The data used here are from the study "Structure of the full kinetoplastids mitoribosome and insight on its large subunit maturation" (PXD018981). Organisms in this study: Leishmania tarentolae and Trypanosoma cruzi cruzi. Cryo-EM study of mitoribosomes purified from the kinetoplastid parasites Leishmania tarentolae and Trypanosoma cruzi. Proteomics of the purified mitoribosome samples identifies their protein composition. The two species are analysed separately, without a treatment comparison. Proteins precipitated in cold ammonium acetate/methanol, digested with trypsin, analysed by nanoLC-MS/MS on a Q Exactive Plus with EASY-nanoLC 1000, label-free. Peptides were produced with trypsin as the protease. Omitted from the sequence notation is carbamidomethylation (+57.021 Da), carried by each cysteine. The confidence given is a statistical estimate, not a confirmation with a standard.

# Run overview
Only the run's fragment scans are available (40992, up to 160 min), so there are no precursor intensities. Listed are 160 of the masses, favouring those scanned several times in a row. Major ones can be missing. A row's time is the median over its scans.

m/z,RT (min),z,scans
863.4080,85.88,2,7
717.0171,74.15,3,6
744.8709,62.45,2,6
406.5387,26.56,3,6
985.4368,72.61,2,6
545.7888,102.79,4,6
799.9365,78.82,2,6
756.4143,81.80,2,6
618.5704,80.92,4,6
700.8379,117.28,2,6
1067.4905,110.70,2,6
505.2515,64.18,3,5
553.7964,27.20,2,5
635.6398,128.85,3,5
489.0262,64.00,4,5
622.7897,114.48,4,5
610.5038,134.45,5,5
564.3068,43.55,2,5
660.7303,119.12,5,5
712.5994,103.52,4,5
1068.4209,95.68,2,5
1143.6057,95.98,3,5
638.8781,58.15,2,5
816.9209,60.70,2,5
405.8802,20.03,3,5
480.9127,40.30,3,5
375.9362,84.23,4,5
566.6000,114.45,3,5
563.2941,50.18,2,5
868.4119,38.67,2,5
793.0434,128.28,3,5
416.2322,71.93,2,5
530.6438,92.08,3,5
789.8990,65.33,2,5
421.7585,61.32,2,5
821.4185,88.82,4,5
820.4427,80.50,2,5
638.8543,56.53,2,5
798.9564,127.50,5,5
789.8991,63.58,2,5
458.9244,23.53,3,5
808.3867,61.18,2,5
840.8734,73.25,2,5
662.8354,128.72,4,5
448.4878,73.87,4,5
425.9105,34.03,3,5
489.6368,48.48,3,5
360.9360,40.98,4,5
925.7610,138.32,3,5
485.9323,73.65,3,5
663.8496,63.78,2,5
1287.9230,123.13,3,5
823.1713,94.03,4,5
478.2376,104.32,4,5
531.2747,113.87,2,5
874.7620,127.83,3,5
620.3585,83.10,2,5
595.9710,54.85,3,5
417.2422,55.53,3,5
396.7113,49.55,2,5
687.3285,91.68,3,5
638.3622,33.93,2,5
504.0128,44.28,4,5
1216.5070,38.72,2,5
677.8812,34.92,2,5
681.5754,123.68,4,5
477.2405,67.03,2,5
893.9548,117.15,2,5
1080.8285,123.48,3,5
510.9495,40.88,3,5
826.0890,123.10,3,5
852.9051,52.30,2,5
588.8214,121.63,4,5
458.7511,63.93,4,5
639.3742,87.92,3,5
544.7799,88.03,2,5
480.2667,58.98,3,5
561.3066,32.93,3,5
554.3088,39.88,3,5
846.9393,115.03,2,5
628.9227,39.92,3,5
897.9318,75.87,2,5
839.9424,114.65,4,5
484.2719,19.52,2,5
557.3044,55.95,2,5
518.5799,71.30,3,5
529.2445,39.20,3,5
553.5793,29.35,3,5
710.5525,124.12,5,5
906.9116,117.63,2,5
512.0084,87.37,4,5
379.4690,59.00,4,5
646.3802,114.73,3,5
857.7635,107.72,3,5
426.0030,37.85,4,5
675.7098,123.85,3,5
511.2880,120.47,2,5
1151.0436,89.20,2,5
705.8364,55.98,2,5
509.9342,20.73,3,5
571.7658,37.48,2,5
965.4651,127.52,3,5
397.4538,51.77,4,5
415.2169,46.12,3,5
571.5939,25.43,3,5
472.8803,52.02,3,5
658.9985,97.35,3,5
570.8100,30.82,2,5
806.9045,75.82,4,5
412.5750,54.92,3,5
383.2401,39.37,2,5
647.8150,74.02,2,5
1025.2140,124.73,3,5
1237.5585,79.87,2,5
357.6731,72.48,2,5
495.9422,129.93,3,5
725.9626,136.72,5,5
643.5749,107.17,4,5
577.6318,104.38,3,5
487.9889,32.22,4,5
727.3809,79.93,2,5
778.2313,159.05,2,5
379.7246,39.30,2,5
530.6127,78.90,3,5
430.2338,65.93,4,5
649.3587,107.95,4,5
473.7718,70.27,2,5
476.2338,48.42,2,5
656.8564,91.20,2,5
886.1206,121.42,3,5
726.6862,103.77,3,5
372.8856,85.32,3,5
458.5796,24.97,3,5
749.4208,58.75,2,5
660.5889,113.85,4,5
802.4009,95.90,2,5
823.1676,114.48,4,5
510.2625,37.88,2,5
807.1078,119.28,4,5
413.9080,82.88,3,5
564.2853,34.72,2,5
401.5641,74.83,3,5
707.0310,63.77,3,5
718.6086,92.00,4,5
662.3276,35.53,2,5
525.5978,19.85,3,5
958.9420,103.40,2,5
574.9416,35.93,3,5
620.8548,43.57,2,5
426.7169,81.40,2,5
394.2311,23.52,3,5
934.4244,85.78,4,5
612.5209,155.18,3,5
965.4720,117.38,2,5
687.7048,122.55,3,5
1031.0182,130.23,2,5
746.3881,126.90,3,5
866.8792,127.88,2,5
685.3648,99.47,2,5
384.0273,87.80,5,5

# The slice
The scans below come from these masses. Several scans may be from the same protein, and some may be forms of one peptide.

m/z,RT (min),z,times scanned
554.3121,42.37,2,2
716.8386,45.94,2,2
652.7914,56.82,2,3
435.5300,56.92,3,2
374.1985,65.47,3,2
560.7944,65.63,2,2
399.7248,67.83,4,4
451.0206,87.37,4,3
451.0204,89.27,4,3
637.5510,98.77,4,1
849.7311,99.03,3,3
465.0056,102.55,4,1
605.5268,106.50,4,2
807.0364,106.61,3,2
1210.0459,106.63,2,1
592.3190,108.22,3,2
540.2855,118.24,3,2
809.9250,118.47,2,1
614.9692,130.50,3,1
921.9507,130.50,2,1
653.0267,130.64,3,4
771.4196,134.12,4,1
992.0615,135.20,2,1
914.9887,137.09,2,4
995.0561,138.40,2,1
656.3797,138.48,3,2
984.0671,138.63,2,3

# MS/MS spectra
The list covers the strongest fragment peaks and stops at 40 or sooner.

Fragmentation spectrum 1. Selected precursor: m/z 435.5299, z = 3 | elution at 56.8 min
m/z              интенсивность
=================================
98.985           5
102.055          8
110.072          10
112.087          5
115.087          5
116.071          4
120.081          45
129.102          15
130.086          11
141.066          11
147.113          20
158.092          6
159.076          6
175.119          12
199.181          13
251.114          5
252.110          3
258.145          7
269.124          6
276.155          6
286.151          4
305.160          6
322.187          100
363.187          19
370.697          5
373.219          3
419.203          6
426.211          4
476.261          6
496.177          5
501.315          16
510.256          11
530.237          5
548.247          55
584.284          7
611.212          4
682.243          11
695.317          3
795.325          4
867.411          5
Assignments:
| m/z | ion |
|---|---|
| 147.113 | y(1) |
| 276.155 | y(2) |
| 363.187 | y(3) |
| 510.256 | y(4) |
| 867.411 | y(7) |
| 682.243 | b(6) |
| 795.325 | b(7) |
| 129.102 | y(1)-H2O |
| 130.086 | y(1)-NH3 |
| 258.145 | y(2)-H2O |
| 159.076 | a(2) |
| 496.177 | internal DNHE |
| 102.055 | Imm-E |
| 110.072 | Imm-H |
| 120.081 | Imm-F |
Possible sequences:
* ADNHEDLFSEK	near certain
From: Uncharacterized protein (LtaPh_1706900, A0A640KEJ8)

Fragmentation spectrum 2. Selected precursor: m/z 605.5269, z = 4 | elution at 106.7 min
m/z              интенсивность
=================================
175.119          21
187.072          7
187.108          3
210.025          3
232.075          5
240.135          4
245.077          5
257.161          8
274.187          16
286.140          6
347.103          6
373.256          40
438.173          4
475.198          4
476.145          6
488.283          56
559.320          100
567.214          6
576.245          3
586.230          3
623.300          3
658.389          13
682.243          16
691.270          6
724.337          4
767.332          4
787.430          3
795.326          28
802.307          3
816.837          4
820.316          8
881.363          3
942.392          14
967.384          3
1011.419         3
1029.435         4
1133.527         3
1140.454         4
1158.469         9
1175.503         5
Assignments:
| m/z | ion |
|---|---|
| 175.119 | y(1) |
| 274.187 | y(2) |
| 373.256 | y(3) |
| 488.283 | y(4) |
| 559.320 | y(5) |
| 658.389 | y(6) |
| 787.430 | y(7) |
| 1133.527 | y(10) |
| 187.072 | b(2) |
| 438.173 | b(4) |
| 567.214 | b(5) |
| 682.243 | b(6) |
| 795.326 | b(7) |
| 942.392 | b(8) |
| 1029.435 | b(9) |
| 1158.469 | b(10) |
| 816.837 | b(14)++ |
| 881.363 | b(15)++ |
| 257.161 | y(2)-NH3 |
| 1011.419 | b(9)-H2O |
| 1140.454 | b(10)-H2O |
| 767.332 | a(7) |
| 232.075 | internal CA |
| 245.077 | internal ED |
| 286.140 | internal VAD |
| 347.103 | internal CAD |
| 475.198 | internal KCAD |
| 476.145 | internal CADE |
Possible sequences:
* ADNHEDLFSEKCADEVADVVR	near certain
From: Uncharacterized protein (LtaPh_1706900, A0A640KEJ8)

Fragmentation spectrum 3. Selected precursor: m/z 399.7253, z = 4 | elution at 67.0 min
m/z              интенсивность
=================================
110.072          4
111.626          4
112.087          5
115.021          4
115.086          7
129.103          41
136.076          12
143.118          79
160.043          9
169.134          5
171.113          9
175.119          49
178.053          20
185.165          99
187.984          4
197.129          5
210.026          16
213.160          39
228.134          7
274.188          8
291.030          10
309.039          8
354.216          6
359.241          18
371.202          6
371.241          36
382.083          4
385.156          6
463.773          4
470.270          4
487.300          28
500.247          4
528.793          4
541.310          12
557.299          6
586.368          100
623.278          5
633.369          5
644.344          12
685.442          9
Assignments:
| m/z | ion |
|---|---|
| 175.119 | y(1) |
| 274.188 | y(2) |
| 371.241 | y(3) |
| 633.369 | y(5) |
| 463.773 | y(7)++ |
| 171.113 | b(2) |
| 541.310 | b(5) |
| 354.216 | y(3)-NH3 |
| 143.118 | a(2) |
| 371.202 | internal VRD |
| 500.247 | internal VRDE |
| 110.072 | Imm-H |
| 112.087 | Imm-R-NH3 |
| 136.076 | Imm-Y |
Possible sequences:
* GLVRDEHRYVPVR	near certain
From: Uncharacterized protein (LtaPh_1706900, A0A640KEJ8)
Further peaks fit a co-eluting peptide: LVVQLAR, charge 2, m/z 399.76; its peaks: b(2) 213.160, y(3) 359.241, y(4) 487.300, y(5) 586.368, y(6) 685.442

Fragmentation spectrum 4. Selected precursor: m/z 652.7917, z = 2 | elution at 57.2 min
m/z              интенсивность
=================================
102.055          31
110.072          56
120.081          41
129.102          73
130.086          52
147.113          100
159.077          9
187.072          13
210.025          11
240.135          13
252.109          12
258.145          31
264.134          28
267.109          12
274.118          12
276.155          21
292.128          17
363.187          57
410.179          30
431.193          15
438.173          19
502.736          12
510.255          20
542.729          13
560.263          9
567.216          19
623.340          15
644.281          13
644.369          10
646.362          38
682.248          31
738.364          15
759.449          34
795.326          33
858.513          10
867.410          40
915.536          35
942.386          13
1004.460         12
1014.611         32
Same neutral mass as scan 1, in a different charge state and at about the same time. Recurring here: scan 1's b(6), b(7), y(1), y(2), y(3), y(4) and y(7).
Assignments:
| m/z | ion |
|---|---|
| 147.113 | y(1) |
| 276.155 | y(2) |
| 363.187 | y(3) |
| 510.255 | y(4) |
| 623.340 | y(5) |
| 738.364 | y(6) |
| 867.410 | y(7) |
| 1004.460 | y(8) |
| 502.736 | y(8)++ |
| 187.072 | b(2) |
| 438.173 | b(4) |
| 567.216 | b(5) |
| 682.248 | b(6) |
| 795.326 | b(7) |
| 129.102 | y(1)-H2O |
| 130.086 | y(1)-NH3 |
| 258.145 | y(2)-H2O |
| 159.077 | a(2) |
| 410.179 | a(4) |
| 644.281 | p-NH3++ |
| 252.109 | internal NH |
| 267.109 | internal HE |
| 102.055 | Imm-E |
| 110.072 | Imm-H |
| 120.081 | Imm-F |
Possible sequences:
* ADNHEDLFSEK	near certain
From: Uncharacterized protein (LtaPh_1706900, A0A640KEJ8)
Further peaks fit a co-eluting peptide: QYVGVLGTAGKGR, charge 2, m/z 653.37; its peaks: b(2) 292.128, y(7) 646.362, y(8) 759.449, y(9) 858.513, y(10) 915.536, y(11) 1014.611

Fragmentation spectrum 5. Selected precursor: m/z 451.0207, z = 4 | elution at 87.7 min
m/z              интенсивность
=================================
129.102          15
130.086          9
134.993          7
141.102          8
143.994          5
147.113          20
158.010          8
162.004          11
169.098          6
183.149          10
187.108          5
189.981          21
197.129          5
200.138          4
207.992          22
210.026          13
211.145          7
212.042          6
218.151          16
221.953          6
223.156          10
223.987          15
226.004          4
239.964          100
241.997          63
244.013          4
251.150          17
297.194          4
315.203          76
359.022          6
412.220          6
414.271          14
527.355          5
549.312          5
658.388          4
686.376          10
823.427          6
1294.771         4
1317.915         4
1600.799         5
Assignments:
| m/z | ion |
|---|---|
| 147.113 | y(1) |
| 218.151 | y(2) |
| 315.203 | y(3) |
| 414.271 | y(4) |
| 527.355 | y(5) |
| 251.150 | b(2) |
| 549.312 | b(5) |
| 686.376 | b(6) |
| 823.427 | b(7) |
| 412.220 | b(7)++ |
| 129.102 | y(1)-H2O |
| 130.086 | y(1)-NH3 |
| 200.138 | y(2)-H2O |
| 297.194 | y(3)-H2O |
| 223.156 | a(2) |
Possible sequences:
* HLAQVHHPLQLLVPAK	near certain
From: Uncharacterized protein (LtaPh_1706900, A0A640KEJ8)

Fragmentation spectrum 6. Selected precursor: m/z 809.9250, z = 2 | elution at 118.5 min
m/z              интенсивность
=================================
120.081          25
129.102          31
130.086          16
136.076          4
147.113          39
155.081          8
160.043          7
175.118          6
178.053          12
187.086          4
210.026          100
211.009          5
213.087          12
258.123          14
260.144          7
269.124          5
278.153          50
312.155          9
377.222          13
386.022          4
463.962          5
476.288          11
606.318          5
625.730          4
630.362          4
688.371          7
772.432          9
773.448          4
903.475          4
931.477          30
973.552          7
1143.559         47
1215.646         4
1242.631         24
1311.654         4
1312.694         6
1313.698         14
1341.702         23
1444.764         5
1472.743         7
Assignments:
| m/z | ion |
|---|---|
| 147.113 | y(1) |
| 278.153 | y(2) |
| 377.222 | y(3) |
| 476.288 | y(4) |
| 688.371 | y(6) |
| 258.123 | b(2) |
| 931.477 | b(7) |
| 1143.559 | b(9) |
| 1242.631 | b(10) |
| 1341.702 | b(11) |
| 1472.743 | b(12) |
| 129.102 | y(1)-H2O |
| 130.086 | y(1)-NH3 |
| 260.144 | y(2)-H2O |
| 1313.698 | a(11) |
| 213.087 | internal PD |
| 312.155 | internal PDV |
| 120.081 | Imm-F |
Possible sequences:
* AWIQRFEPDVVMK	near certain
From: Uncharacterized protein (LtaPh_1706900, A0A640KEJ8)

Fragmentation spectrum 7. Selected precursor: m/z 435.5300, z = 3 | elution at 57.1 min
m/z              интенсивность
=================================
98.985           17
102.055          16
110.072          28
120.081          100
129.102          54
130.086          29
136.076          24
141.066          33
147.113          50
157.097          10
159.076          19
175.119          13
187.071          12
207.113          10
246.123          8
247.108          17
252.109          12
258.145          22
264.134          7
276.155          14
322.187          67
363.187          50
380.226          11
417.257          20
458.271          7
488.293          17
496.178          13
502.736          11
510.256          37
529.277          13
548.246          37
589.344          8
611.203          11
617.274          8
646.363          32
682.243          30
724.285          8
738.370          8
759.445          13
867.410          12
Same precursor as scan 1 and at about the same time. Recurring here: that scan's b(6), y(1), y(2), y(3), y(4) and y(7).
Assignments:
| m/z | ion |
|---|---|
| 147.113 | y(1) |
| 276.155 | y(2) |
| 363.187 | y(3) |
| 510.256 | y(4) |
| 738.370 | y(6) |
| 867.410 | y(7) |
| 502.736 | y(8)++ |
| 617.274 | y(10)++ |
| 187.071 | b(2) |
| 682.243 | b(6) |
| 129.102 | y(1)-H2O |
| 130.086 | y(1)-NH3 |
| 258.145 | y(2)-H2O |
| 159.076 | a(2) |
| 252.109 | internal NH |
| 496.178 | internal DNHE |
| 102.055 | Imm-E |
| 110.072 | Imm-H |
| 120.081 | Imm-F |
Possible sequences:
* ADNHEDLFSEK	near certain
From: Uncharacterized protein (LtaPh_1706900, A0A640KEJ8)
Further peaks fit a co-eluting peptide: QYVGVLGTAGKGR, charge 3, m/z 435.91; its peaks: y(1) 175.119, y(4) 417.257, y(5) 488.293, y(6) 589.344, y(7) 646.363, y(8) 759.445

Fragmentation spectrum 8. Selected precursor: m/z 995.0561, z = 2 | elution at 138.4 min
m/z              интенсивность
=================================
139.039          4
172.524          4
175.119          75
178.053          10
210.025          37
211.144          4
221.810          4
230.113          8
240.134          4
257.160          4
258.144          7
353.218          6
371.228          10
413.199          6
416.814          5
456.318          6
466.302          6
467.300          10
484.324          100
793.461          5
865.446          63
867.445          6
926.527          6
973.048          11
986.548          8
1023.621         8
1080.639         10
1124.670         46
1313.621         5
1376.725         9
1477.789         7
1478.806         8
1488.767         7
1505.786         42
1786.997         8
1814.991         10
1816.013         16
Assignments:
| m/z | ion |
|---|---|
| 175.119 | y(1) |
| 484.324 | y(4) |
| 1023.621 | y(9) |
| 1124.670 | y(10) |
| 258.144 | b(3) |
| 371.228 | b(4) |
| 865.446 | b(8) |
| 1505.786 | b(14) |
| 1814.991 | b(17) |
| 257.160 | y(2)-NH3 |
| 467.300 | y(4)-NH3 |
| 1488.767 | y(13)-NH3 |
| 240.134 | b(3)-H2O |
| 353.218 | b(4)-H2O |
| 466.302 | b(5)-H2O |
| 1477.789 | a(14) |
| 1786.997 | a(17) |
| 986.548 | p-NH3++ |
| 211.144 | internal PL |
Possible sequences:
* IGSLLLMDTPLVTEPLVR and a sodium ion in place of a proton (+21.982 Da), position not fixed by the fragments	toss-up
From: Uncharacterized protein (LtaPh_1706900, A0A640KEJ8), if the peptide is right

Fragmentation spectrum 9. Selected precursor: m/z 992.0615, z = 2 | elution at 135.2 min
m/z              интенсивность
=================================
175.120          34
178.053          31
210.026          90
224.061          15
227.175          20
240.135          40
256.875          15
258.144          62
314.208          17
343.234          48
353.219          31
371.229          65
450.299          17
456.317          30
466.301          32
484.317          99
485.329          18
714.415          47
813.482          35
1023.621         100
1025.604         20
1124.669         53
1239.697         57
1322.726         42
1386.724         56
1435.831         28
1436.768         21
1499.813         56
Assignments:
| m/z | ion |
|---|---|
| 175.120 | y(1) |
| 714.415 | y(6) |
| 813.482 | y(7) |
| 1023.621 | y(9) |
| 1124.669 | y(10) |
| 1239.697 | y(11) |
| 1386.724 | y(12) |
| 258.144 | b(3) |
| 371.229 | b(4) |
| 484.317 | b(5) |
| 1499.813 | b(14) |
| 1322.726 | y(12)-CH4SO |
| 240.135 | b(3)-H2O |
| 353.219 | b(4)-H2O |
| 466.301 | b(5)-H2O |
| 343.234 | a(4) |
| 456.317 | a(5) |
| 227.175 | internal LL |
| 314.208 | internal SLL |
Possible sequences:
* IGSLLLM[Oxidation]DTPLVTEPLVR	near certain
From: Uncharacterized protein (LtaPh_1706900, A0A640KEJ8)

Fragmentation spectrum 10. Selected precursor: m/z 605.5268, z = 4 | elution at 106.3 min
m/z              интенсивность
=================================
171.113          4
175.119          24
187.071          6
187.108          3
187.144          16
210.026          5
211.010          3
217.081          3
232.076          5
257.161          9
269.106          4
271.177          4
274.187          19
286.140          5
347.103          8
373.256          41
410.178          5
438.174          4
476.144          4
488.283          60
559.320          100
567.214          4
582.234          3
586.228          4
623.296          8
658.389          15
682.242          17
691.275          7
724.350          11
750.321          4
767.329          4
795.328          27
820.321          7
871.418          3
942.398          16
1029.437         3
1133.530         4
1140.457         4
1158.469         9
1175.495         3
Same precursor as scan 2 and at about the same time. Shared peaks include that scan's b(10), y(1), y(2), y(3), y(4), y(5), y(6) and y(10).
Assignments:
| m/z | ion |
|---|---|
| 175.119 | y(1) |
| 274.187 | y(2) |
| 373.256 | y(3) |
| 488.283 | y(4) |
| 559.320 | y(5) |
| 658.389 | y(6) |
| 1133.530 | y(10) |
| 187.071 | b(2) |
| 438.174 | b(4) |
| 567.214 | b(5) |
| 682.242 | b(6) |
| 795.328 | b(7) |
| 942.398 | b(8) |
| 1029.437 | b(9) |
| 1158.469 | b(10) |
| 257.161 | y(2)-NH3 |
| 1140.457 | b(10)-H2O |
| 750.321 | b(13)-H2O++ |
| 410.178 | a(4) |
| 767.329 | a(7) |
| 171.113 | internal VA |
| 217.081 | internal SE |
| 232.076 | internal CA |
| 286.140 | internal VAD |
| 347.103 | internal CAD |
| 476.144 | internal CADE |
Possible sequences:
* ADNHEDLFSEKCADEVADVVR	near certain
From: Uncharacterized protein (LtaPh_1706900, A0A640KEJ8)

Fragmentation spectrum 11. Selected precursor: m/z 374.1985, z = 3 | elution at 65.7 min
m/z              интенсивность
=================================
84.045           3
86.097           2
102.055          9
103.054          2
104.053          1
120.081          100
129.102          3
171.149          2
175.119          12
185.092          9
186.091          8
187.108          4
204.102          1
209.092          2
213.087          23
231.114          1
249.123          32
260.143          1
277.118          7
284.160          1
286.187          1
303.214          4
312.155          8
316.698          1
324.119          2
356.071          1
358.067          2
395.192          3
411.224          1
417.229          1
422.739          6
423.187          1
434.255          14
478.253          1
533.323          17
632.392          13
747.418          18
Assignments:
| m/z | ion |
|---|---|
| 175.119 | y(1) |
| 303.214 | y(2) |
| 434.255 | y(3) |
| 533.323 | y(4) |
| 632.392 | y(5) |
| 316.698 | y(5)++ |
| 747.418 | y(6) |
| 422.739 | y(7)++ |
| 277.118 | b(2) |
| 286.187 | y(2)-NH3 |
| 417.229 | y(3)-NH3 |
| 478.253 | y(8)-H2O++ |
| 249.123 | a(2) |
| 185.092 | internal PD-CO |
| 213.087 | internal PD |
| 260.143 | internal MK |
| 312.155 | internal PDV |
| 411.224 | internal PDVV |
| 84.045 | Imm-E-H2O |
| 102.055 | Imm-E |
| 104.053 | Imm-M |
| 120.081 | Imm-F |
Possible sequences:
* FEPDVVMKR	near certain
From: Uncharacterized protein (LtaPh_1706900, A0A640KEJ8)

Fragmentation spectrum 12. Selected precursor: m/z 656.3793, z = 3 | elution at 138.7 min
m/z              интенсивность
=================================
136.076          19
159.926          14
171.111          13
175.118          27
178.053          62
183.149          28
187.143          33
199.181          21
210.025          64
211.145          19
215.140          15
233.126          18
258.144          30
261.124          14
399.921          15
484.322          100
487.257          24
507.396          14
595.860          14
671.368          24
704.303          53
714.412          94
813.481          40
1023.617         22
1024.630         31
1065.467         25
Relative to scan 9, this peptide measures about 15.99 Da lighter. The peaks in common include that scan's b(3), y(1), y(6), y(7) and y(9).
Assignments:
| m/z | ion |
|---|---|
| 175.118 | y(1) |
| 714.412 | y(6) |
| 813.481 | y(7) |
| 1023.617 | y(9) |
| 171.111 | b(2) |
| 258.144 | b(3) |
Possible sequences:
* IGSLLLMDTPLVTEPLVR	very likely
From: Uncharacterized protein (LtaPh_1706900, A0A640KEJ8)

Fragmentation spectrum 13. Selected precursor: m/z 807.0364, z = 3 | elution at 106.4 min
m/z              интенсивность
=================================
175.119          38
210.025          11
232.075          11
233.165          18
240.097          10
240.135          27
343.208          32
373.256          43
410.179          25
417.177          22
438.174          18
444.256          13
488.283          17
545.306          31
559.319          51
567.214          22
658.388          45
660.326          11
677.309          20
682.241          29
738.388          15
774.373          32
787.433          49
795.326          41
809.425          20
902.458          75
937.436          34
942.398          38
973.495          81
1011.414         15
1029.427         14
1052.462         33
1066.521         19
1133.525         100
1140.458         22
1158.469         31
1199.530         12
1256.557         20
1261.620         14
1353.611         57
The same neutral mass as scan 2, in a different charge state and at about the same time. The peaks in common include that scan's b(10), y(1), y(3), y(4), y(5), y(6), y(7) and y(10).
Assignments:
| m/z | ion |
|---|---|
| 175.119 | y(1) |
| 373.256 | y(3) |
| 488.283 | y(4) |
| 559.319 | y(5) |
| 658.388 | y(6) |
| 787.433 | y(7) |
| 902.458 | y(8) |
| 973.495 | y(9) |
| 1133.525 | y(10) |
| 1261.620 | y(11) |
| 438.174 | b(4) |
| 567.214 | b(5) |
| 682.241 | b(6) |
| 795.326 | b(7) |
| 942.398 | b(8) |
| 1029.427 | b(9) |
| 1158.469 | b(10) |
| 1011.414 | b(9)-H2O |
| 1140.458 | b(10)-H2O |
| 410.179 | a(4) |
| 232.075 | internal CA |
Possible sequences:
* ADNHEDLFSEKCADEVADVVR	near certain
From: Uncharacterized protein (LtaPh_1706900, A0A640KEJ8)
Further peaks fit a co-eluting peptide: FLKSDFAEQPGFDYNDTTPAR, charge 3, m/z 807.05; its peaks: y(3) 343.208, y(4) 444.256, y(5) 545.306, y(7) 774.373, y(8) 937.436, y(9) 1052.462, b(9) 1066.521, y(10) 1199.530, y(11) 1256.557, y(12) 1353.611

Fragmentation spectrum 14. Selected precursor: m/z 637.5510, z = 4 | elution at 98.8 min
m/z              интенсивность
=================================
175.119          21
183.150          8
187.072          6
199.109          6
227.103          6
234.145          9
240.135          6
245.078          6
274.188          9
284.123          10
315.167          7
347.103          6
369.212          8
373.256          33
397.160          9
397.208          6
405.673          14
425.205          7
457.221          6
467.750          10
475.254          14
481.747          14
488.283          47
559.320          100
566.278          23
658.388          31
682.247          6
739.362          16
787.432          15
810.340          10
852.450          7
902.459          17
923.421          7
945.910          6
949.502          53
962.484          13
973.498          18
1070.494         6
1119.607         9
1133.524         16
Compared with scan 13, the neutral mass is about 128.09 Da heavier. Shared peaks include scan 13's y(3), y(4), y(5), y(6), y(7), y(8), y(9) and y(10). Shifted by that mass: that scan's b(6) to 810.340 (b(7) here), b(7) to 923.421 (b(8) here), b(8) to 1070.494 (b(9) here).
Assignments:
| m/z | ion |
|---|---|
| 175.119 | y(1) |
| 274.188 | y(2) |
| 373.256 | y(3) |
| 488.283 | y(4) |
| 559.320 | y(5) |
| 658.388 | y(6) |
| 787.432 | y(7) |
| 902.459 | y(8) |
| 973.498 | y(9) |
| 1133.524 | y(10) |
| 315.167 | b(3) |
| 810.340 | b(7) |
| 405.673 | b(7)++ |
| 923.421 | b(8) |
| 1070.494 | b(9) |
| 397.160 | b(7)-NH3++ |
| 187.072 | internal AD |
| 245.078 | internal ED |
| 347.103 | internal CAD |
Possible sequences:
* KADNHEDLFSEKCADEVADVVR	near certain
From: Uncharacterized protein (LtaPh_1706900, A0A640KEJ8)
Further peaks fit a co-eluting peptide: HKYHPEGLPLYNDLSK, charge 3, m/z 637.66; its peaks: y(2) 234.145, y(6) 739.362, y(7) 852.450, y(8) 949.502, b(8) 962.484, y(10) 1119.607

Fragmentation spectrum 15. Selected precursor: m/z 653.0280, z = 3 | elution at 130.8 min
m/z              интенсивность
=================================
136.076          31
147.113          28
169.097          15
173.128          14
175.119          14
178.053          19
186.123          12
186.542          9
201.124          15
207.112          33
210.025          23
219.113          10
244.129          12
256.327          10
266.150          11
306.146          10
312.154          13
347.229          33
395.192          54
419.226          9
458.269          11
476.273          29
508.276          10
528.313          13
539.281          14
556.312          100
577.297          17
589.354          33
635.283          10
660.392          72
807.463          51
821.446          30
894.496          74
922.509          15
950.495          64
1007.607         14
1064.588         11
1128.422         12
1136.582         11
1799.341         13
Assignments:
| m/z | ion |
|---|---|
| 147.113 | y(1) |
| 347.229 | y(3) |
| 476.273 | y(4) |
| 589.354 | y(5) |
| 660.392 | y(6) |
| 807.463 | y(7) |
| 894.496 | y(8) |
| 244.129 | b(2) |
| 556.312 | b(5) |
| 821.446 | b(8) |
| 950.495 | b(9) |
| 458.269 | y(4)-H2O |
| 539.281 | b(5)-NH3 |
| 528.313 | a(5) |
| 169.097 | internal PA |
| 173.128 | internal LS-CO |
| 201.124 | internal LS |
| 219.113 | internal FA |
| 266.150 | internal PPA |
| 306.146 | internal SFA |
| 395.192 | internal PPAE |
| 419.226 | internal LSFA |
| 508.276 | internal PPAEL |
Possible sequences:
* KDVNVPPAELSFAIESLK	near certain
From: Uncharacterized protein (LtaPh_1706900, A0A640KEJ8)

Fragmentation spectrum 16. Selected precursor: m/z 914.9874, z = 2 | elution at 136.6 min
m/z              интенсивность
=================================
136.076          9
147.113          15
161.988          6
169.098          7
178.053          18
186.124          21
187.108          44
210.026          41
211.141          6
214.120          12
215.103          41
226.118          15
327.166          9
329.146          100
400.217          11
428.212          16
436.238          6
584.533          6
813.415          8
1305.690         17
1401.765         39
Assignments:
| m/z | ion |
|---|---|
| 147.113 | y(1) |
| 1401.765 | y(13) |
| 215.103 | b(2) |
| 329.146 | b(3) |
| 428.212 | b(4) |
| 187.108 | a(2) |
| 400.217 | a(4) |
| 169.098 | internal PA |
| 186.124 | internal VN-CO |
| 214.120 | internal VN |
Possible sequences:
* DVNVPPAELSFAIESLK	very likely
From: Uncharacterized protein (LtaPh_1706900, A0A640KEJ8)

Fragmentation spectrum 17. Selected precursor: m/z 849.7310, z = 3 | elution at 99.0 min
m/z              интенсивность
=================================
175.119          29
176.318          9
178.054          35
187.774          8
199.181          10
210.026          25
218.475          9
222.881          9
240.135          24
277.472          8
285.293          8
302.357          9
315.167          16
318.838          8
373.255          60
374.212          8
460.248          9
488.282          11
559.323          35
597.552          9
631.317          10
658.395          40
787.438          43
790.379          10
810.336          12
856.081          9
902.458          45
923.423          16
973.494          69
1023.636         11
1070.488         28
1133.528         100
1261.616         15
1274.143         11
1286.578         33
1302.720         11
Same neutral mass as scan 14, in a different charge state and at about the same time. Recurring here: that scan's y(3), y(4), y(5), y(6), y(7), y(8), y(9) and y(10).
Assignments:
| m/z | ion |
|---|---|
| 175.119 | y(1) |
| 373.255 | y(3) |
| 488.282 | y(4) |
| 559.323 | y(5) |
| 658.395 | y(6) |
| 787.438 | y(7) |
| 902.458 | y(8) |
| 973.494 | y(9) |
| 1133.528 | y(10) |
| 1261.616 | y(11) |
| 631.317 | y(11)++ |
| 315.167 | b(3) |
| 810.336 | b(7) |
| 923.423 | b(8) |
| 1070.488 | b(9) |
| 1286.578 | b(11) |
Possible sequences:
* KADNHEDLFSEKCADEVADVVR	near certain
From: Uncharacterized protein (LtaPh_1706900, A0A640KEJ8)

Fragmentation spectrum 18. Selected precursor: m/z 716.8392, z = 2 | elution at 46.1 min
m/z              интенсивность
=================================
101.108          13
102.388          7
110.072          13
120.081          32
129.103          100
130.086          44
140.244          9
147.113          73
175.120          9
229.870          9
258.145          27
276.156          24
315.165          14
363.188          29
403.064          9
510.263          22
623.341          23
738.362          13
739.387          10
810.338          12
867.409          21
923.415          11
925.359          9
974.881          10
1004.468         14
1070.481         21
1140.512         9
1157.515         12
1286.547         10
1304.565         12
Compared with scan 4, the neutral mass is about 128.10 Da heavier. The peaks in common include scan 4's y(1), y(2), y(3), y(4), y(5), y(6), y(7) and y(8). Moved by the same mass: scan 4's b(2) to 315.165 (b(3) here), b(6) to 810.338 (b(7) here), b(7) to 923.415 (b(8) here).
Assignments:
| m/z | ion |
|---|---|
| 147.113 | y(1) |
| 276.156 | y(2) |
| 363.188 | y(3) |
| 510.263 | y(4) |
| 623.341 | y(5) |
| 738.362 | y(6) |
| 867.409 | y(7) |
| 1004.468 | y(8) |
| 1304.565 | y(11) |
| 315.165 | b(3) |
| 810.338 | b(7) |
| 923.415 | b(8) |
| 1070.481 | b(9) |
| 1157.515 | b(10) |
| 1286.547 | b(11) |
| 129.103 | y(1)-H2O |
| 130.086 | y(1)-NH3 |
| 258.145 | y(2)-H2O |
| 1140.512 | b(10)-NH3 |
| 101.108 | a(1) |
| 110.072 | Imm-H |
| 120.081 | Imm-F |
Possible sequences:
* KADNHEDLFSEK	near certain
From: Uncharacterized protein (LtaPh_1706900, A0A640KEJ8)

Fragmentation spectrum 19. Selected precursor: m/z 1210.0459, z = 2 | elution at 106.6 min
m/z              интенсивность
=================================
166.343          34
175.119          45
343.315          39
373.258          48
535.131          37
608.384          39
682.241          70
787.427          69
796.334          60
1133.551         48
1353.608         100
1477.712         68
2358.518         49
Same neutral mass as scan 10, at another charge and at about the same time. The peaks in common include that scan's b(6), y(1) and y(3).
Assignments:
| m/z | ion |
|---|---|
| 175.119 | y(1) |
| 373.258 | y(3) |
| 787.427 | y(7) |
| 1477.712 | y(13) |
| 682.241 | b(6) |
Possible sequences:
* ADNHEDLFSEKCADEVADVVR	very likely
From: Uncharacterized protein (LtaPh_1706900, A0A640KEJ8)

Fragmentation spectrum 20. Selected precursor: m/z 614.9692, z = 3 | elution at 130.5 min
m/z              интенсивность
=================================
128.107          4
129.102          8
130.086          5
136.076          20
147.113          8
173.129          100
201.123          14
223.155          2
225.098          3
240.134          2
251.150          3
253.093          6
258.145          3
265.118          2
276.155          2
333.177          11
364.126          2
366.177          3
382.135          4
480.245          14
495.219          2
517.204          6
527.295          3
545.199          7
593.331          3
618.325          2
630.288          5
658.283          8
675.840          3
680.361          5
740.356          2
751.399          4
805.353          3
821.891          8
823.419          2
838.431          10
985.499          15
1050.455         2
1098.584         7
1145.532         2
Assignments:
| m/z | ion |
|---|---|
| 147.113 | y(1) |
| 276.155 | y(2) |
| 333.177 | y(3) |
| 480.245 | y(4) |
| 593.331 | y(5) |
| 680.361 | y(6) |
| 751.399 | y(7) |
| 838.431 | y(8) |
| 985.499 | y(9) |
| 1098.584 | y(10) |
| 618.325 | y(11)++ |
| 675.840 | y(12)++ |
| 740.356 | y(13)++ |
| 821.891 | y(14)++ |
| 201.123 | b(2) |
| 129.102 | y(1)-H2O |
| 130.086 | y(1)-NH3 |
| 258.145 | y(2)-H2O |
| 1145.532 | b(10)-H2O |
| 173.129 | a(2) |
| 223.155 | internal HL-CO |
| 225.098 | internal DH-CO |
| 251.150 | internal HL |
| 253.093 | internal DH |
| 364.126 | internal EDH-H2O |
| 366.177 | internal DHL |
| 382.135 | internal EDH |
| 495.219 | internal EDHL |
| 545.199 | internal YEDH |
| 136.076 | Imm-Y |
Possible sequences:
* SLYEDHLFSASIFGEK	near certain
From: Uncharacterized protein (LtaPh_1706900, A0A640KEJ8)

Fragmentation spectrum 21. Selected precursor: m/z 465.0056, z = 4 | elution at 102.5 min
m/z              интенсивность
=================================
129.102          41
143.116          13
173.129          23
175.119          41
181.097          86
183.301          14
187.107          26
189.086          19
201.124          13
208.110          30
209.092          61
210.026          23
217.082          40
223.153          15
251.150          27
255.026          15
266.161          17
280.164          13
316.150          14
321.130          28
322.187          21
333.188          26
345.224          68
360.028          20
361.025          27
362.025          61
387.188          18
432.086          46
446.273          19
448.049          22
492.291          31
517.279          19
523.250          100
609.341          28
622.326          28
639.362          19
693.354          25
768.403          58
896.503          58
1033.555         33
Assignments:
| m/z | ion |
|---|---|
| 175.119 | y(1) |
| 345.224 | y(3) |
| 492.291 | y(4) |
| 639.362 | y(5) |
| 768.403 | y(6) |
| 896.503 | y(7) |
| 1033.555 | y(8) |
| 517.279 | y(8)++ |
| 609.341 | y(10)++ |
| 208.110 | b(2)-H2O |
| 209.092 | b(2)-NH3 |
| 523.250 | b(5)-H2O |
| 622.326 | b(6)-H2O |
| 693.354 | b(7)-H2O |
| 173.129 | internal VT-CO |
| 189.086 | internal TD-CO |
| 201.124 | internal VT |
| 217.082 | internal TD |
| 223.153 | internal IH-CO |
| 251.150 | internal IH |
| 266.161 | internal HK |
| 316.150 | internal VTD |
| 322.187 | internal AIH |
| 387.188 | internal TDVA |
Possible sequences:
* QPVTDVAIHKEFFGLR	near certain
From: Uncharacterized protein (LtaPh_1706900, A0A640KEJ8)

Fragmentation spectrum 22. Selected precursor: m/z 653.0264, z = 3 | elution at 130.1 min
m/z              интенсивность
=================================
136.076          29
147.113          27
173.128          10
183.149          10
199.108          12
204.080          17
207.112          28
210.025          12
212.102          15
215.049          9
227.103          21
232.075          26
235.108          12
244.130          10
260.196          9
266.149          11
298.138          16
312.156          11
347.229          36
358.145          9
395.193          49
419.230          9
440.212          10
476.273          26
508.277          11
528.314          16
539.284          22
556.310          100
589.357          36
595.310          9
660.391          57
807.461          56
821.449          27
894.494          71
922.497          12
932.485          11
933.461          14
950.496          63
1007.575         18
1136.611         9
Same precursor as scan 15. The peaks in common include scan 15's b(9), y(1), y(3), y(4), y(5), y(6), y(7) and y(8).
Assignments:
| m/z | ion |
|---|---|
| 147.113 | y(1) |
| 260.196 | y(2) |
| 347.229 | y(3) |
| 476.273 | y(4) |
| 589.357 | y(5) |
| 660.391 | y(6) |
| 807.461 | y(7) |
| 894.494 | y(8) |
| 1007.575 | y(9) |
| 1136.611 | y(10) |
| 244.130 | b(2) |
| 556.310 | b(5) |
| 821.449 | b(8) |
| 950.496 | b(9) |
| 227.103 | b(2)-NH3 |
| 440.212 | b(4)-NH3 |
| 539.284 | b(5)-NH3 |
| 932.485 | b(9)-H2O |
| 933.461 | b(9)-NH3 |
| 528.314 | a(5) |
| 922.497 | a(9) |
| 207.112 | internal SF-CO |
| 235.108 | internal SF |
| 266.149 | internal PPA |
| 298.138 | internal PAE |
| 395.193 | internal PPAE |
| 419.230 | internal LSFA |
| 508.277 | internal PPAEL |
| 595.310 | internal PPAELS |
Possible sequences:
* KDVNVPPAELSFAIESLK	near certain
From: Uncharacterized protein (LtaPh_1706900, A0A640KEJ8)

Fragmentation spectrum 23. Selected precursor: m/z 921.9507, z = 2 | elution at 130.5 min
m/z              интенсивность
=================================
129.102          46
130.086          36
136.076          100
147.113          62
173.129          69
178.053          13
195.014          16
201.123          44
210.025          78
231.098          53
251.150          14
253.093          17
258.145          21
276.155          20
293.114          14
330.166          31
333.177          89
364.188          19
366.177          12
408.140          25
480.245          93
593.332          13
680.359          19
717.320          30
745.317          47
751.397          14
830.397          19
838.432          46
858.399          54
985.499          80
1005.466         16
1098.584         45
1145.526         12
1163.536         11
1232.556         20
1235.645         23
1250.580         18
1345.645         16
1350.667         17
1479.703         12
Same neutral mass as scan 20, at another charge and at about the same time. The peaks in common include that scan's y(3), y(4), y(5), y(6), y(7), y(8), y(9) and y(10).
Assignments:
| m/z | ion |
|---|---|
| 147.113 | y(1) |
| 276.155 | y(2) |
| 333.177 | y(3) |
| 480.245 | y(4) |
| 593.332 | y(5) |
| 680.359 | y(6) |
| 751.397 | y(7) |
| 838.432 | y(8) |
| 985.499 | y(9) |
| 1098.584 | y(10) |
| 1235.645 | y(11) |
| 1350.667 | y(12) |
| 1479.703 | y(13) |
| 201.123 | b(2) |
| 364.188 | b(3) |
| 745.317 | b(6) |
| 858.399 | b(7) |
| 1005.466 | b(8) |
| 1163.536 | b(10) |
| 1250.580 | b(11) |
| 129.102 | y(1)-H2O |
| 130.086 | y(1)-NH3 |
| 258.145 | y(2)-H2O |
| 1145.526 | b(10)-H2O |
| 1232.556 | b(11)-H2O |
| 1345.645 | b(12)-H2O |
| 173.129 | a(2) |
| 717.320 | a(6) |
| 251.150 | internal HL |
| 253.093 | internal DH |
| 293.114 | internal YE |
| 366.177 | internal DHL |
| 408.140 | internal YED |
| 136.076 | Imm-Y |
Possible sequences:
* SLYEDHLFSASIFGEK	near certain
From: Uncharacterized protein (LtaPh_1706900, A0A640KEJ8)

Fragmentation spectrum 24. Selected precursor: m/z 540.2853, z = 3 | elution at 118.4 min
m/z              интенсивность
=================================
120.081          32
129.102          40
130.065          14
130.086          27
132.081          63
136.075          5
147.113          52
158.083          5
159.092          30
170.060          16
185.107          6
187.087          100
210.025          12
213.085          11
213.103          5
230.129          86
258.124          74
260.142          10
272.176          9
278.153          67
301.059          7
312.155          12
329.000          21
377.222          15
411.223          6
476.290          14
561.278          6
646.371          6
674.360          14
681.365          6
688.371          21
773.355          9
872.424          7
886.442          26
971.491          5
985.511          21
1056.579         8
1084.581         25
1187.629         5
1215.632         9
Same neutral mass as scan 6, in a different charge state and at about the same time. The peaks in common include scan 6's b(2), y(1), y(2), y(3), y(4) and y(6).
Assignments:
| m/z | ion |
|---|---|
| 147.113 | y(1) |
| 278.153 | y(2) |
| 377.222 | y(3) |
| 476.290 | y(4) |
| 688.371 | y(6) |
| 681.365 | y(11)++ |
| 258.124 | b(2) |
| 129.102 | y(1)-H2O |
| 130.086 | y(1)-NH3 |
| 260.142 | y(2)-H2O |
| 230.129 | a(2) |
| 213.085 | internal PD |
| 312.155 | internal PDV |
| 411.223 | internal PDVV |
| 561.278 | internal QRFE |
| 120.081 | Imm-F |
| 159.092 | Imm-W |
Possible sequences:
* AWIQRFEPDVVMK	near certain
From: Uncharacterized protein (LtaPh_1706900, A0A640KEJ8)

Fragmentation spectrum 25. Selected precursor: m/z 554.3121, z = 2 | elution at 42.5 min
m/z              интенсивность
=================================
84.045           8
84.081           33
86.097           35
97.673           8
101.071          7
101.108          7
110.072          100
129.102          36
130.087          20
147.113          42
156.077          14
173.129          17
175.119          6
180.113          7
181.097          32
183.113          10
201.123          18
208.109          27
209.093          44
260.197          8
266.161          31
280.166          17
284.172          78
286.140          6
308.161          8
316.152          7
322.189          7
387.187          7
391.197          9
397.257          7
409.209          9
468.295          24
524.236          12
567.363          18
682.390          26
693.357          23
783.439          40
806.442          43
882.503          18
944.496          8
Assignments:
| m/z | ion |
|---|---|
| 147.113 | y(1) |
| 284.172 | y(2) |
| 397.257 | y(3) |
| 468.295 | y(4) |
| 567.363 | y(5) |
| 682.390 | y(6) |
| 783.439 | y(7) |
| 882.503 | y(8) |
| 129.102 | y(1)-H2O |
| 130.087 | y(1)-NH3 |
| 266.161 | y(2)-H2O |
| 208.109 | b(2)-H2O |
| 209.093 | b(2)-NH3 |
| 308.161 | b(3)-NH3 |
| 409.209 | b(4)-NH3 |
| 524.236 | b(5)-NH3 |
| 693.357 | b(7)-H2O |
| 806.442 | b(8)-H2O |
| 101.071 | a(1) |
| 173.129 | internal VT-CO |
| 183.113 | internal VT-H2O |
| 201.123 | internal VT |
| 286.140 | internal DVA |
| 316.152 | internal VTD |
| 322.189 | internal AIH |
| 387.187 | internal TDVA |
| 84.045 | Imm-Q-NH3 |
| 84.081 | Imm-K-NH3 |
| 86.097 | Imm-L/I |
| 101.108 | Imm-K |
| 110.072 | Imm-H |
Possible sequences:
* QPVTDVAIHK	near certain
From: Uncharacterized protein (LtaPh_1706900, A0A640KEJ8)

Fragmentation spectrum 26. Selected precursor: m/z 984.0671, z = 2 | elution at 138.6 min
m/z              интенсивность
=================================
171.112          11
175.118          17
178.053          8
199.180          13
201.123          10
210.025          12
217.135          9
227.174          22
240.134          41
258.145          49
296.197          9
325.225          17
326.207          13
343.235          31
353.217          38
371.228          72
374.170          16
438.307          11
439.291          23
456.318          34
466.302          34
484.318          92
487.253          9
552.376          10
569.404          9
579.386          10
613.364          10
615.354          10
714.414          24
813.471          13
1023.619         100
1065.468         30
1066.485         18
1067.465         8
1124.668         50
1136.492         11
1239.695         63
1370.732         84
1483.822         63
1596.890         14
The same neutral mass as scan 12, at another charge and at about the same time. Recurring here: scan 12's b(2), b(3), y(1), y(6) and y(9).
Assignments:
| m/z | ion |
|---|---|
| 175.118 | y(1) |
| 613.364 | y(5) |
| 714.414 | y(6) |
| 1023.619 | y(9) |
| 1124.668 | y(10) |
| 1239.695 | y(11) |
| 1370.732 | y(12) |
| 1596.890 | y(14) |
| 171.112 | b(2) |
| 258.145 | b(3) |
| 371.228 | b(4) |
| 484.318 | b(5) |
| 1483.822 | b(14) |
| 240.134 | b(3)-H2O |
| 353.217 | b(4)-H2O |
| 466.302 | b(5)-H2O |
| 579.386 | b(6)-H2O |
| 343.235 | a(4) |
| 456.318 | a(5) |
| 199.180 | internal LL-CO |
| 201.123 | internal SL |
| 227.174 | internal LL |
Possible sequences:
* IGSLLLMDTPLVTEPLVR	near certain
From: Uncharacterized protein (LtaPh_1706900, A0A640KEJ8)

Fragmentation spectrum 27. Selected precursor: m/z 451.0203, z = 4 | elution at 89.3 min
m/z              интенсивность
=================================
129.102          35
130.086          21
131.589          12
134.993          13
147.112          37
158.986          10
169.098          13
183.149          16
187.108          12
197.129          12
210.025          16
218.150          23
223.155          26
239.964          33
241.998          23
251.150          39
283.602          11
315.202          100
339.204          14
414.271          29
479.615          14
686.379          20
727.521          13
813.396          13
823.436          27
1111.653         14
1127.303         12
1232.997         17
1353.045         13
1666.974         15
Same precursor as scan 5, but 2 min later. Recurring here: scan 5's b(2), b(6), b(7), y(1), y(2), y(3) and y(4).
Assignments:
| m/z | ion |
|---|---|
| 147.112 | y(1) |
| 218.150 | y(2) |
| 315.202 | y(3) |
| 414.271 | y(4) |
| 251.150 | b(2) |
| 686.379 | b(6) |
| 823.436 | b(7) |
| 129.102 | y(1)-H2O |
| 130.086 | y(1)-NH3 |
| 223.155 | a(2) |
| 169.098 | internal PA |
| 197.129 | internal VP |
| 339.204 | internal PLQ |
Possible sequences:
* HLAQVHHPLQLLVPAK	very likely
From: Uncharacterized protein (LtaPh_1706900, A0A640KEJ8)

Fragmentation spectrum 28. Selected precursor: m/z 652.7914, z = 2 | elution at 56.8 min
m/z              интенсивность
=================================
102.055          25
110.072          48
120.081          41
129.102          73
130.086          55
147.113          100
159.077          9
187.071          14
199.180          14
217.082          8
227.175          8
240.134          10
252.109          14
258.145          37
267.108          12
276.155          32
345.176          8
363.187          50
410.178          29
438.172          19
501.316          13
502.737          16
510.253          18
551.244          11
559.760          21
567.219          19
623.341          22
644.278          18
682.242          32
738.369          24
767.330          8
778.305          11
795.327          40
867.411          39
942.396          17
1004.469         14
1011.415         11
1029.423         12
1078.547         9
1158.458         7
Same neutral mass as scan 7, in a different charge state and at about the same time. Shared peaks include scan 7's b(6), y(1), y(2), y(3), y(4), y(6), y(7) and y(8)++.
Assignments:
| m/z | ion |
|---|---|
| 147.113 | y(1) |
| 276.155 | y(2) |
| 363.187 | y(3) |
| 510.253 | y(4) |
| 623.341 | y(5) |
| 738.369 | y(6) |
| 867.411 | y(7) |
| 1004.469 | y(8) |
| 502.737 | y(8)++ |
| 559.760 | y(9)++ |
| 187.071 | b(2) |
| 438.172 | b(4) |
| 567.219 | b(5) |
| 682.242 | b(6) |
| 795.327 | b(7) |
| 942.396 | b(8) |
| 1029.423 | b(9) |
| 1158.458 | b(10) |
| 129.102 | y(1)-H2O |
| 130.086 | y(1)-NH3 |
| 258.145 | y(2)-H2O |
| 345.176 | y(3)-H2O |
| 551.244 | y(9)-NH3++ |
| 778.305 | b(7)-NH3 |
| 1011.415 | b(9)-H2O |
| 159.077 | a(2) |
| 410.178 | a(4) |
| 767.330 | a(7) |
| 644.278 | p-NH3++ |
| 217.082 | internal SE |
| 252.109 | internal NH |
| 267.108 | internal HE |
| 102.055 | Imm-E |
| 110.072 | Imm-H |
| 120.081 | Imm-F |
Possible sequences:
* ADNHEDLFSEK	near certain
From: Uncharacterized protein (LtaPh_1706900, A0A640KEJ8)

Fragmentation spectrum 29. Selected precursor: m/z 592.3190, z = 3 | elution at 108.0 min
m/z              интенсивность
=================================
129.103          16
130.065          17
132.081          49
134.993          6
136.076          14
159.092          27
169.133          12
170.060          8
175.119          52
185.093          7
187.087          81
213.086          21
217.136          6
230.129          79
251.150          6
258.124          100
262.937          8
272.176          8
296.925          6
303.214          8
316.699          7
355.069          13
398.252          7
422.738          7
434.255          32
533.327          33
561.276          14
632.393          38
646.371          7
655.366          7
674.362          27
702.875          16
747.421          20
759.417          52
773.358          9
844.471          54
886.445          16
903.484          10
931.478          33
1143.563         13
Relative to scan 6, the neutral mass is about 156.10 Da heavier. Shared peaks include that scan's b(2), b(7) and b(9). Moved by the same mass: scan 6's y(1) to 303.214 (y(2) here), y(2) to 434.255 (y(3) here), y(3) to 533.327 (y(4) here), y(4) to 632.393 (y(5) here), y(6) to 844.471 (y(7) here).
Assignments:
| m/z | ion |
|---|---|
| 175.119 | y(1) |
| 303.214 | y(2) |
| 434.255 | y(3) |
| 533.327 | y(4) |
| 632.393 | y(5) |
| 316.699 | y(5)++ |
| 747.421 | y(6) |
| 844.471 | y(7) |
| 422.738 | y(7)++ |
| 702.875 | y(11)++ |
| 759.417 | y(12)++ |
| 258.124 | b(2) |
| 655.366 | b(5) |
| 931.478 | b(7) |
| 1143.563 | b(9) |
| 230.129 | a(2) |
| 903.484 | a(7) |
| 185.093 | internal PD-CO |
| 213.086 | internal PD |
| 398.252 | internal IQR |
| 561.276 | internal QRFE |
| 159.092 | Imm-W |
Possible sequences:
* AWIQRFEPDVVMKR	near certain
From: Uncharacterized protein (LtaPh_1706900, A0A640KEJ8)

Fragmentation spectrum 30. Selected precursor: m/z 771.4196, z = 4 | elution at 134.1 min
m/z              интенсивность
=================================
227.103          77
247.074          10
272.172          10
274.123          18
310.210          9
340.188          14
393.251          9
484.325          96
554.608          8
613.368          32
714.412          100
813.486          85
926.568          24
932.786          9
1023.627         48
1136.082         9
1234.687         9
Against scan 26, the neutral mass is about 1115.53 Da heavier. Recurring here: that scan's y(5), y(6) and y(9).
Assignments:
| m/z | ion |
|---|---|
| 484.325 | y(4) |
| 613.368 | y(5) |
| 714.412 | y(6) |
| 813.486 | y(7) |
| 926.568 | y(8) |
| 1023.627 | y(9) |
| 274.123 | b(3) |
| 227.103 | internal EP |
| 247.074 | internal MD |
| 310.210 | internal PLV |
| 340.188 | internal EPL |
Possible sequences:
* MAASTTYPHRIGSLLLMDTPLVTEPLVR	very likely
From: Uncharacterized protein (LtaPh_1706900, A0A640KEJ8)

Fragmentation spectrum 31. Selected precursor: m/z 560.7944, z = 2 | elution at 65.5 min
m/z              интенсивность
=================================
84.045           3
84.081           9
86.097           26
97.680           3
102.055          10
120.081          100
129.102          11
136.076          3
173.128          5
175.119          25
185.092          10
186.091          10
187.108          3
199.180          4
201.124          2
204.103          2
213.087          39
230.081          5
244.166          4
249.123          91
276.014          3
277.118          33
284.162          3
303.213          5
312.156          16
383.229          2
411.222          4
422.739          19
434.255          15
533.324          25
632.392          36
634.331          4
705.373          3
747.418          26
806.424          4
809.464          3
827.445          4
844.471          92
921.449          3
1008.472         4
The same neutral mass as scan 11, at another charge and at about the same time. Shared peaks include scan 11's b(2), y(1), y(2), y(3), y(4), y(5), y(6) and y(7)++.
Assignments:
| m/z | ion |
|---|---|
| 175.119 | y(1) |
| 303.213 | y(2) |
| 434.255 | y(3) |
| 533.324 | y(4) |
| 632.392 | y(5) |
| 747.418 | y(6) |
| 844.471 | y(7) |
| 422.739 | y(7)++ |
| 277.118 | b(2) |
| 827.445 | y(7)-NH3 |
| 249.123 | a(2) |
| 185.092 | internal PD-CO |
| 213.087 | internal PD |
| 312.156 | internal PDV |
| 411.222 | internal PDVV |
| 84.045 | Imm-E-H2O |
| 84.081 | Imm-K-NH3 |
| 102.055 | Imm-E |
| 120.081 | Imm-F |
Possible sequences:
* FEPDVVMKR	near certain
From: Uncharacterized protein (LtaPh_1706900, A0A640KEJ8)

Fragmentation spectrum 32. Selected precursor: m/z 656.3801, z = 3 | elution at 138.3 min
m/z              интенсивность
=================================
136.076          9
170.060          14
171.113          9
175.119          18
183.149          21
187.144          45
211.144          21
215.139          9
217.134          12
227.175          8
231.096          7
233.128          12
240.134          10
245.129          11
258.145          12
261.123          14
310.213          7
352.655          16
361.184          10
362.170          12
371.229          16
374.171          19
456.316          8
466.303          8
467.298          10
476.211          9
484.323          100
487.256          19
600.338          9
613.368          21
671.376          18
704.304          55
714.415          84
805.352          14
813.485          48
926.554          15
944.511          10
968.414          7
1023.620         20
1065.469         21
The same neutral mass as scan 26, at another charge and at about the same time. The peaks in common include scan 26's b(2), b(3), b(4), y(1), y(5), y(6) and y(9).
Assignments:
| m/z | ion |
|---|---|
| 175.119 | y(1) |
| 484.323 | y(4) |
| 613.368 | y(5) |
| 714.415 | y(6) |
| 813.485 | y(7) |
| 1023.620 | y(9) |
| 171.113 | b(2) |
| 258.145 | b(3) |
| 371.229 | b(4) |
| 944.511 | b(9) |
| 467.298 | y(4)-NH3 |
| 240.134 | b(3)-H2O |
| 466.303 | b(5)-H2O |
| 183.149 | internal PL-CO |
| 211.144 | internal PL |
| 227.175 | internal LL |
| 231.096 | internal TE |
| 310.213 | internal PLV |
Possible sequences:
* IGSLLLMDTPLVTEPLVR	near certain
From: Uncharacterized protein (LtaPh_1706900, A0A640KEJ8)

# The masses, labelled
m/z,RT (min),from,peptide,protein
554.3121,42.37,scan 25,QPVTDVAIHK,Uncharacterized protein (A0A640KEJ8)
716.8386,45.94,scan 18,KADNHEDLFSEK,Uncharacterized protein (A0A640KEJ8)
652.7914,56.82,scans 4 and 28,ADNHEDLFSEK,Uncharacterized protein (A0A640KEJ8)
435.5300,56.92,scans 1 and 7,ADNHEDLFSEK,Uncharacterized protein (A0A640KEJ8)
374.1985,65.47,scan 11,FEPDVVMKR,Uncharacterized protein (A0A640KEJ8)
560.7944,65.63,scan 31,FEPDVVMKR,Uncharacterized protein (A0A640KEJ8)
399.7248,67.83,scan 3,GLVRDEHRYVPVR,Uncharacterized protein (A0A640KEJ8)
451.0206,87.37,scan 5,HLAQVHHPLQLLVPAK,Uncharacterized protein (A0A640KEJ8)
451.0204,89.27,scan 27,HLAQVHHPLQLLVPAK,Uncharacterized protein (A0A640KEJ8)
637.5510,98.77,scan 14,KADNHEDLFSEKCADEVADVVR,Uncharacterized protein (A0A640KEJ8)
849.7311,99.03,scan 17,KADNHEDLFSEKCADEVADVVR,Uncharacterized protein (A0A640KEJ8)
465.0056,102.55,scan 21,QPVTDVAIHKEFFGLR,Uncharacterized protein (A0A640KEJ8)
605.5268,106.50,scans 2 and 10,ADNHEDLFSEKCADEVADVVR,Uncharacterized protein (A0A640KEJ8)
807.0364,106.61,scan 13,ADNHEDLFSEKCADEVADVVR,Uncharacterized protein (A0A640KEJ8)
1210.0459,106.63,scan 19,ADNHEDLFSEKCADEVADVVR,Uncharacterized protein (A0A640KEJ8)
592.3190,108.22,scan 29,AWIQRFEPDVVMKR,Uncharacterized protein (A0A640KEJ8)
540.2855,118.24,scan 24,AWIQRFEPDVVMK,Uncharacterized protein (A0A640KEJ8)
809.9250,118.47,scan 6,AWIQRFEPDVVMK,Uncharacterized protein (A0A640KEJ8)
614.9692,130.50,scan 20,SLYEDHLFSASIFGEK,Uncharacterized protein (A0A640KEJ8)
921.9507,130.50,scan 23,SLYEDHLFSASIFGEK,Uncharacterized protein (A0A640KEJ8)
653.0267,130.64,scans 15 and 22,KDVNVPPAELSFAIESLK,Uncharacterized protein (A0A640KEJ8)
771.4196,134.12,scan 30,MAASTTYPHRIGSLLLMDTPLVTEPLVR,Uncharacterized protein (A0A640KEJ8)
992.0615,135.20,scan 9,IGSLLLM[Oxidation]DTPLVTEPLVR,Uncharacterized protein (A0A640KEJ8)
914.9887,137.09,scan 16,DVNVPPAELSFAIESLK,Uncharacterized protein (A0A640KEJ8)
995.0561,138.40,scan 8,IGSLLLMDTPLVTEPLVR + a sodium ion in place of a proton (+21.982 Da) (site open) (only a guess),"Uncharacterized protein (A0A640KEJ8), if the peptide is right"
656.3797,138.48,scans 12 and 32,IGSLLLMDTPLVTEPLVR,Uncharacterized protein (A0A640KEJ8)
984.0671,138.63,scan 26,IGSLLLMDTPLVTEPLVR,Uncharacterized protein (A0A640KEJ8)

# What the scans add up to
- Scans 1, 2, 3, 4, 5, 6, 7, 9, 10, 11, 12, 13, 14, 15, 16, 17, 18, 19, 20, 21, 22, 23, 24, 25, 26, 27, 28, 29, 30, 31 and 32: 16 peptides of Uncharacterized protein (LtaPh_1706900, A0A640KEJ8). These scans cover residues 200-227, 240-257, 273-333 and 340-375 of its 416 residues. Scan 8 may belong here too.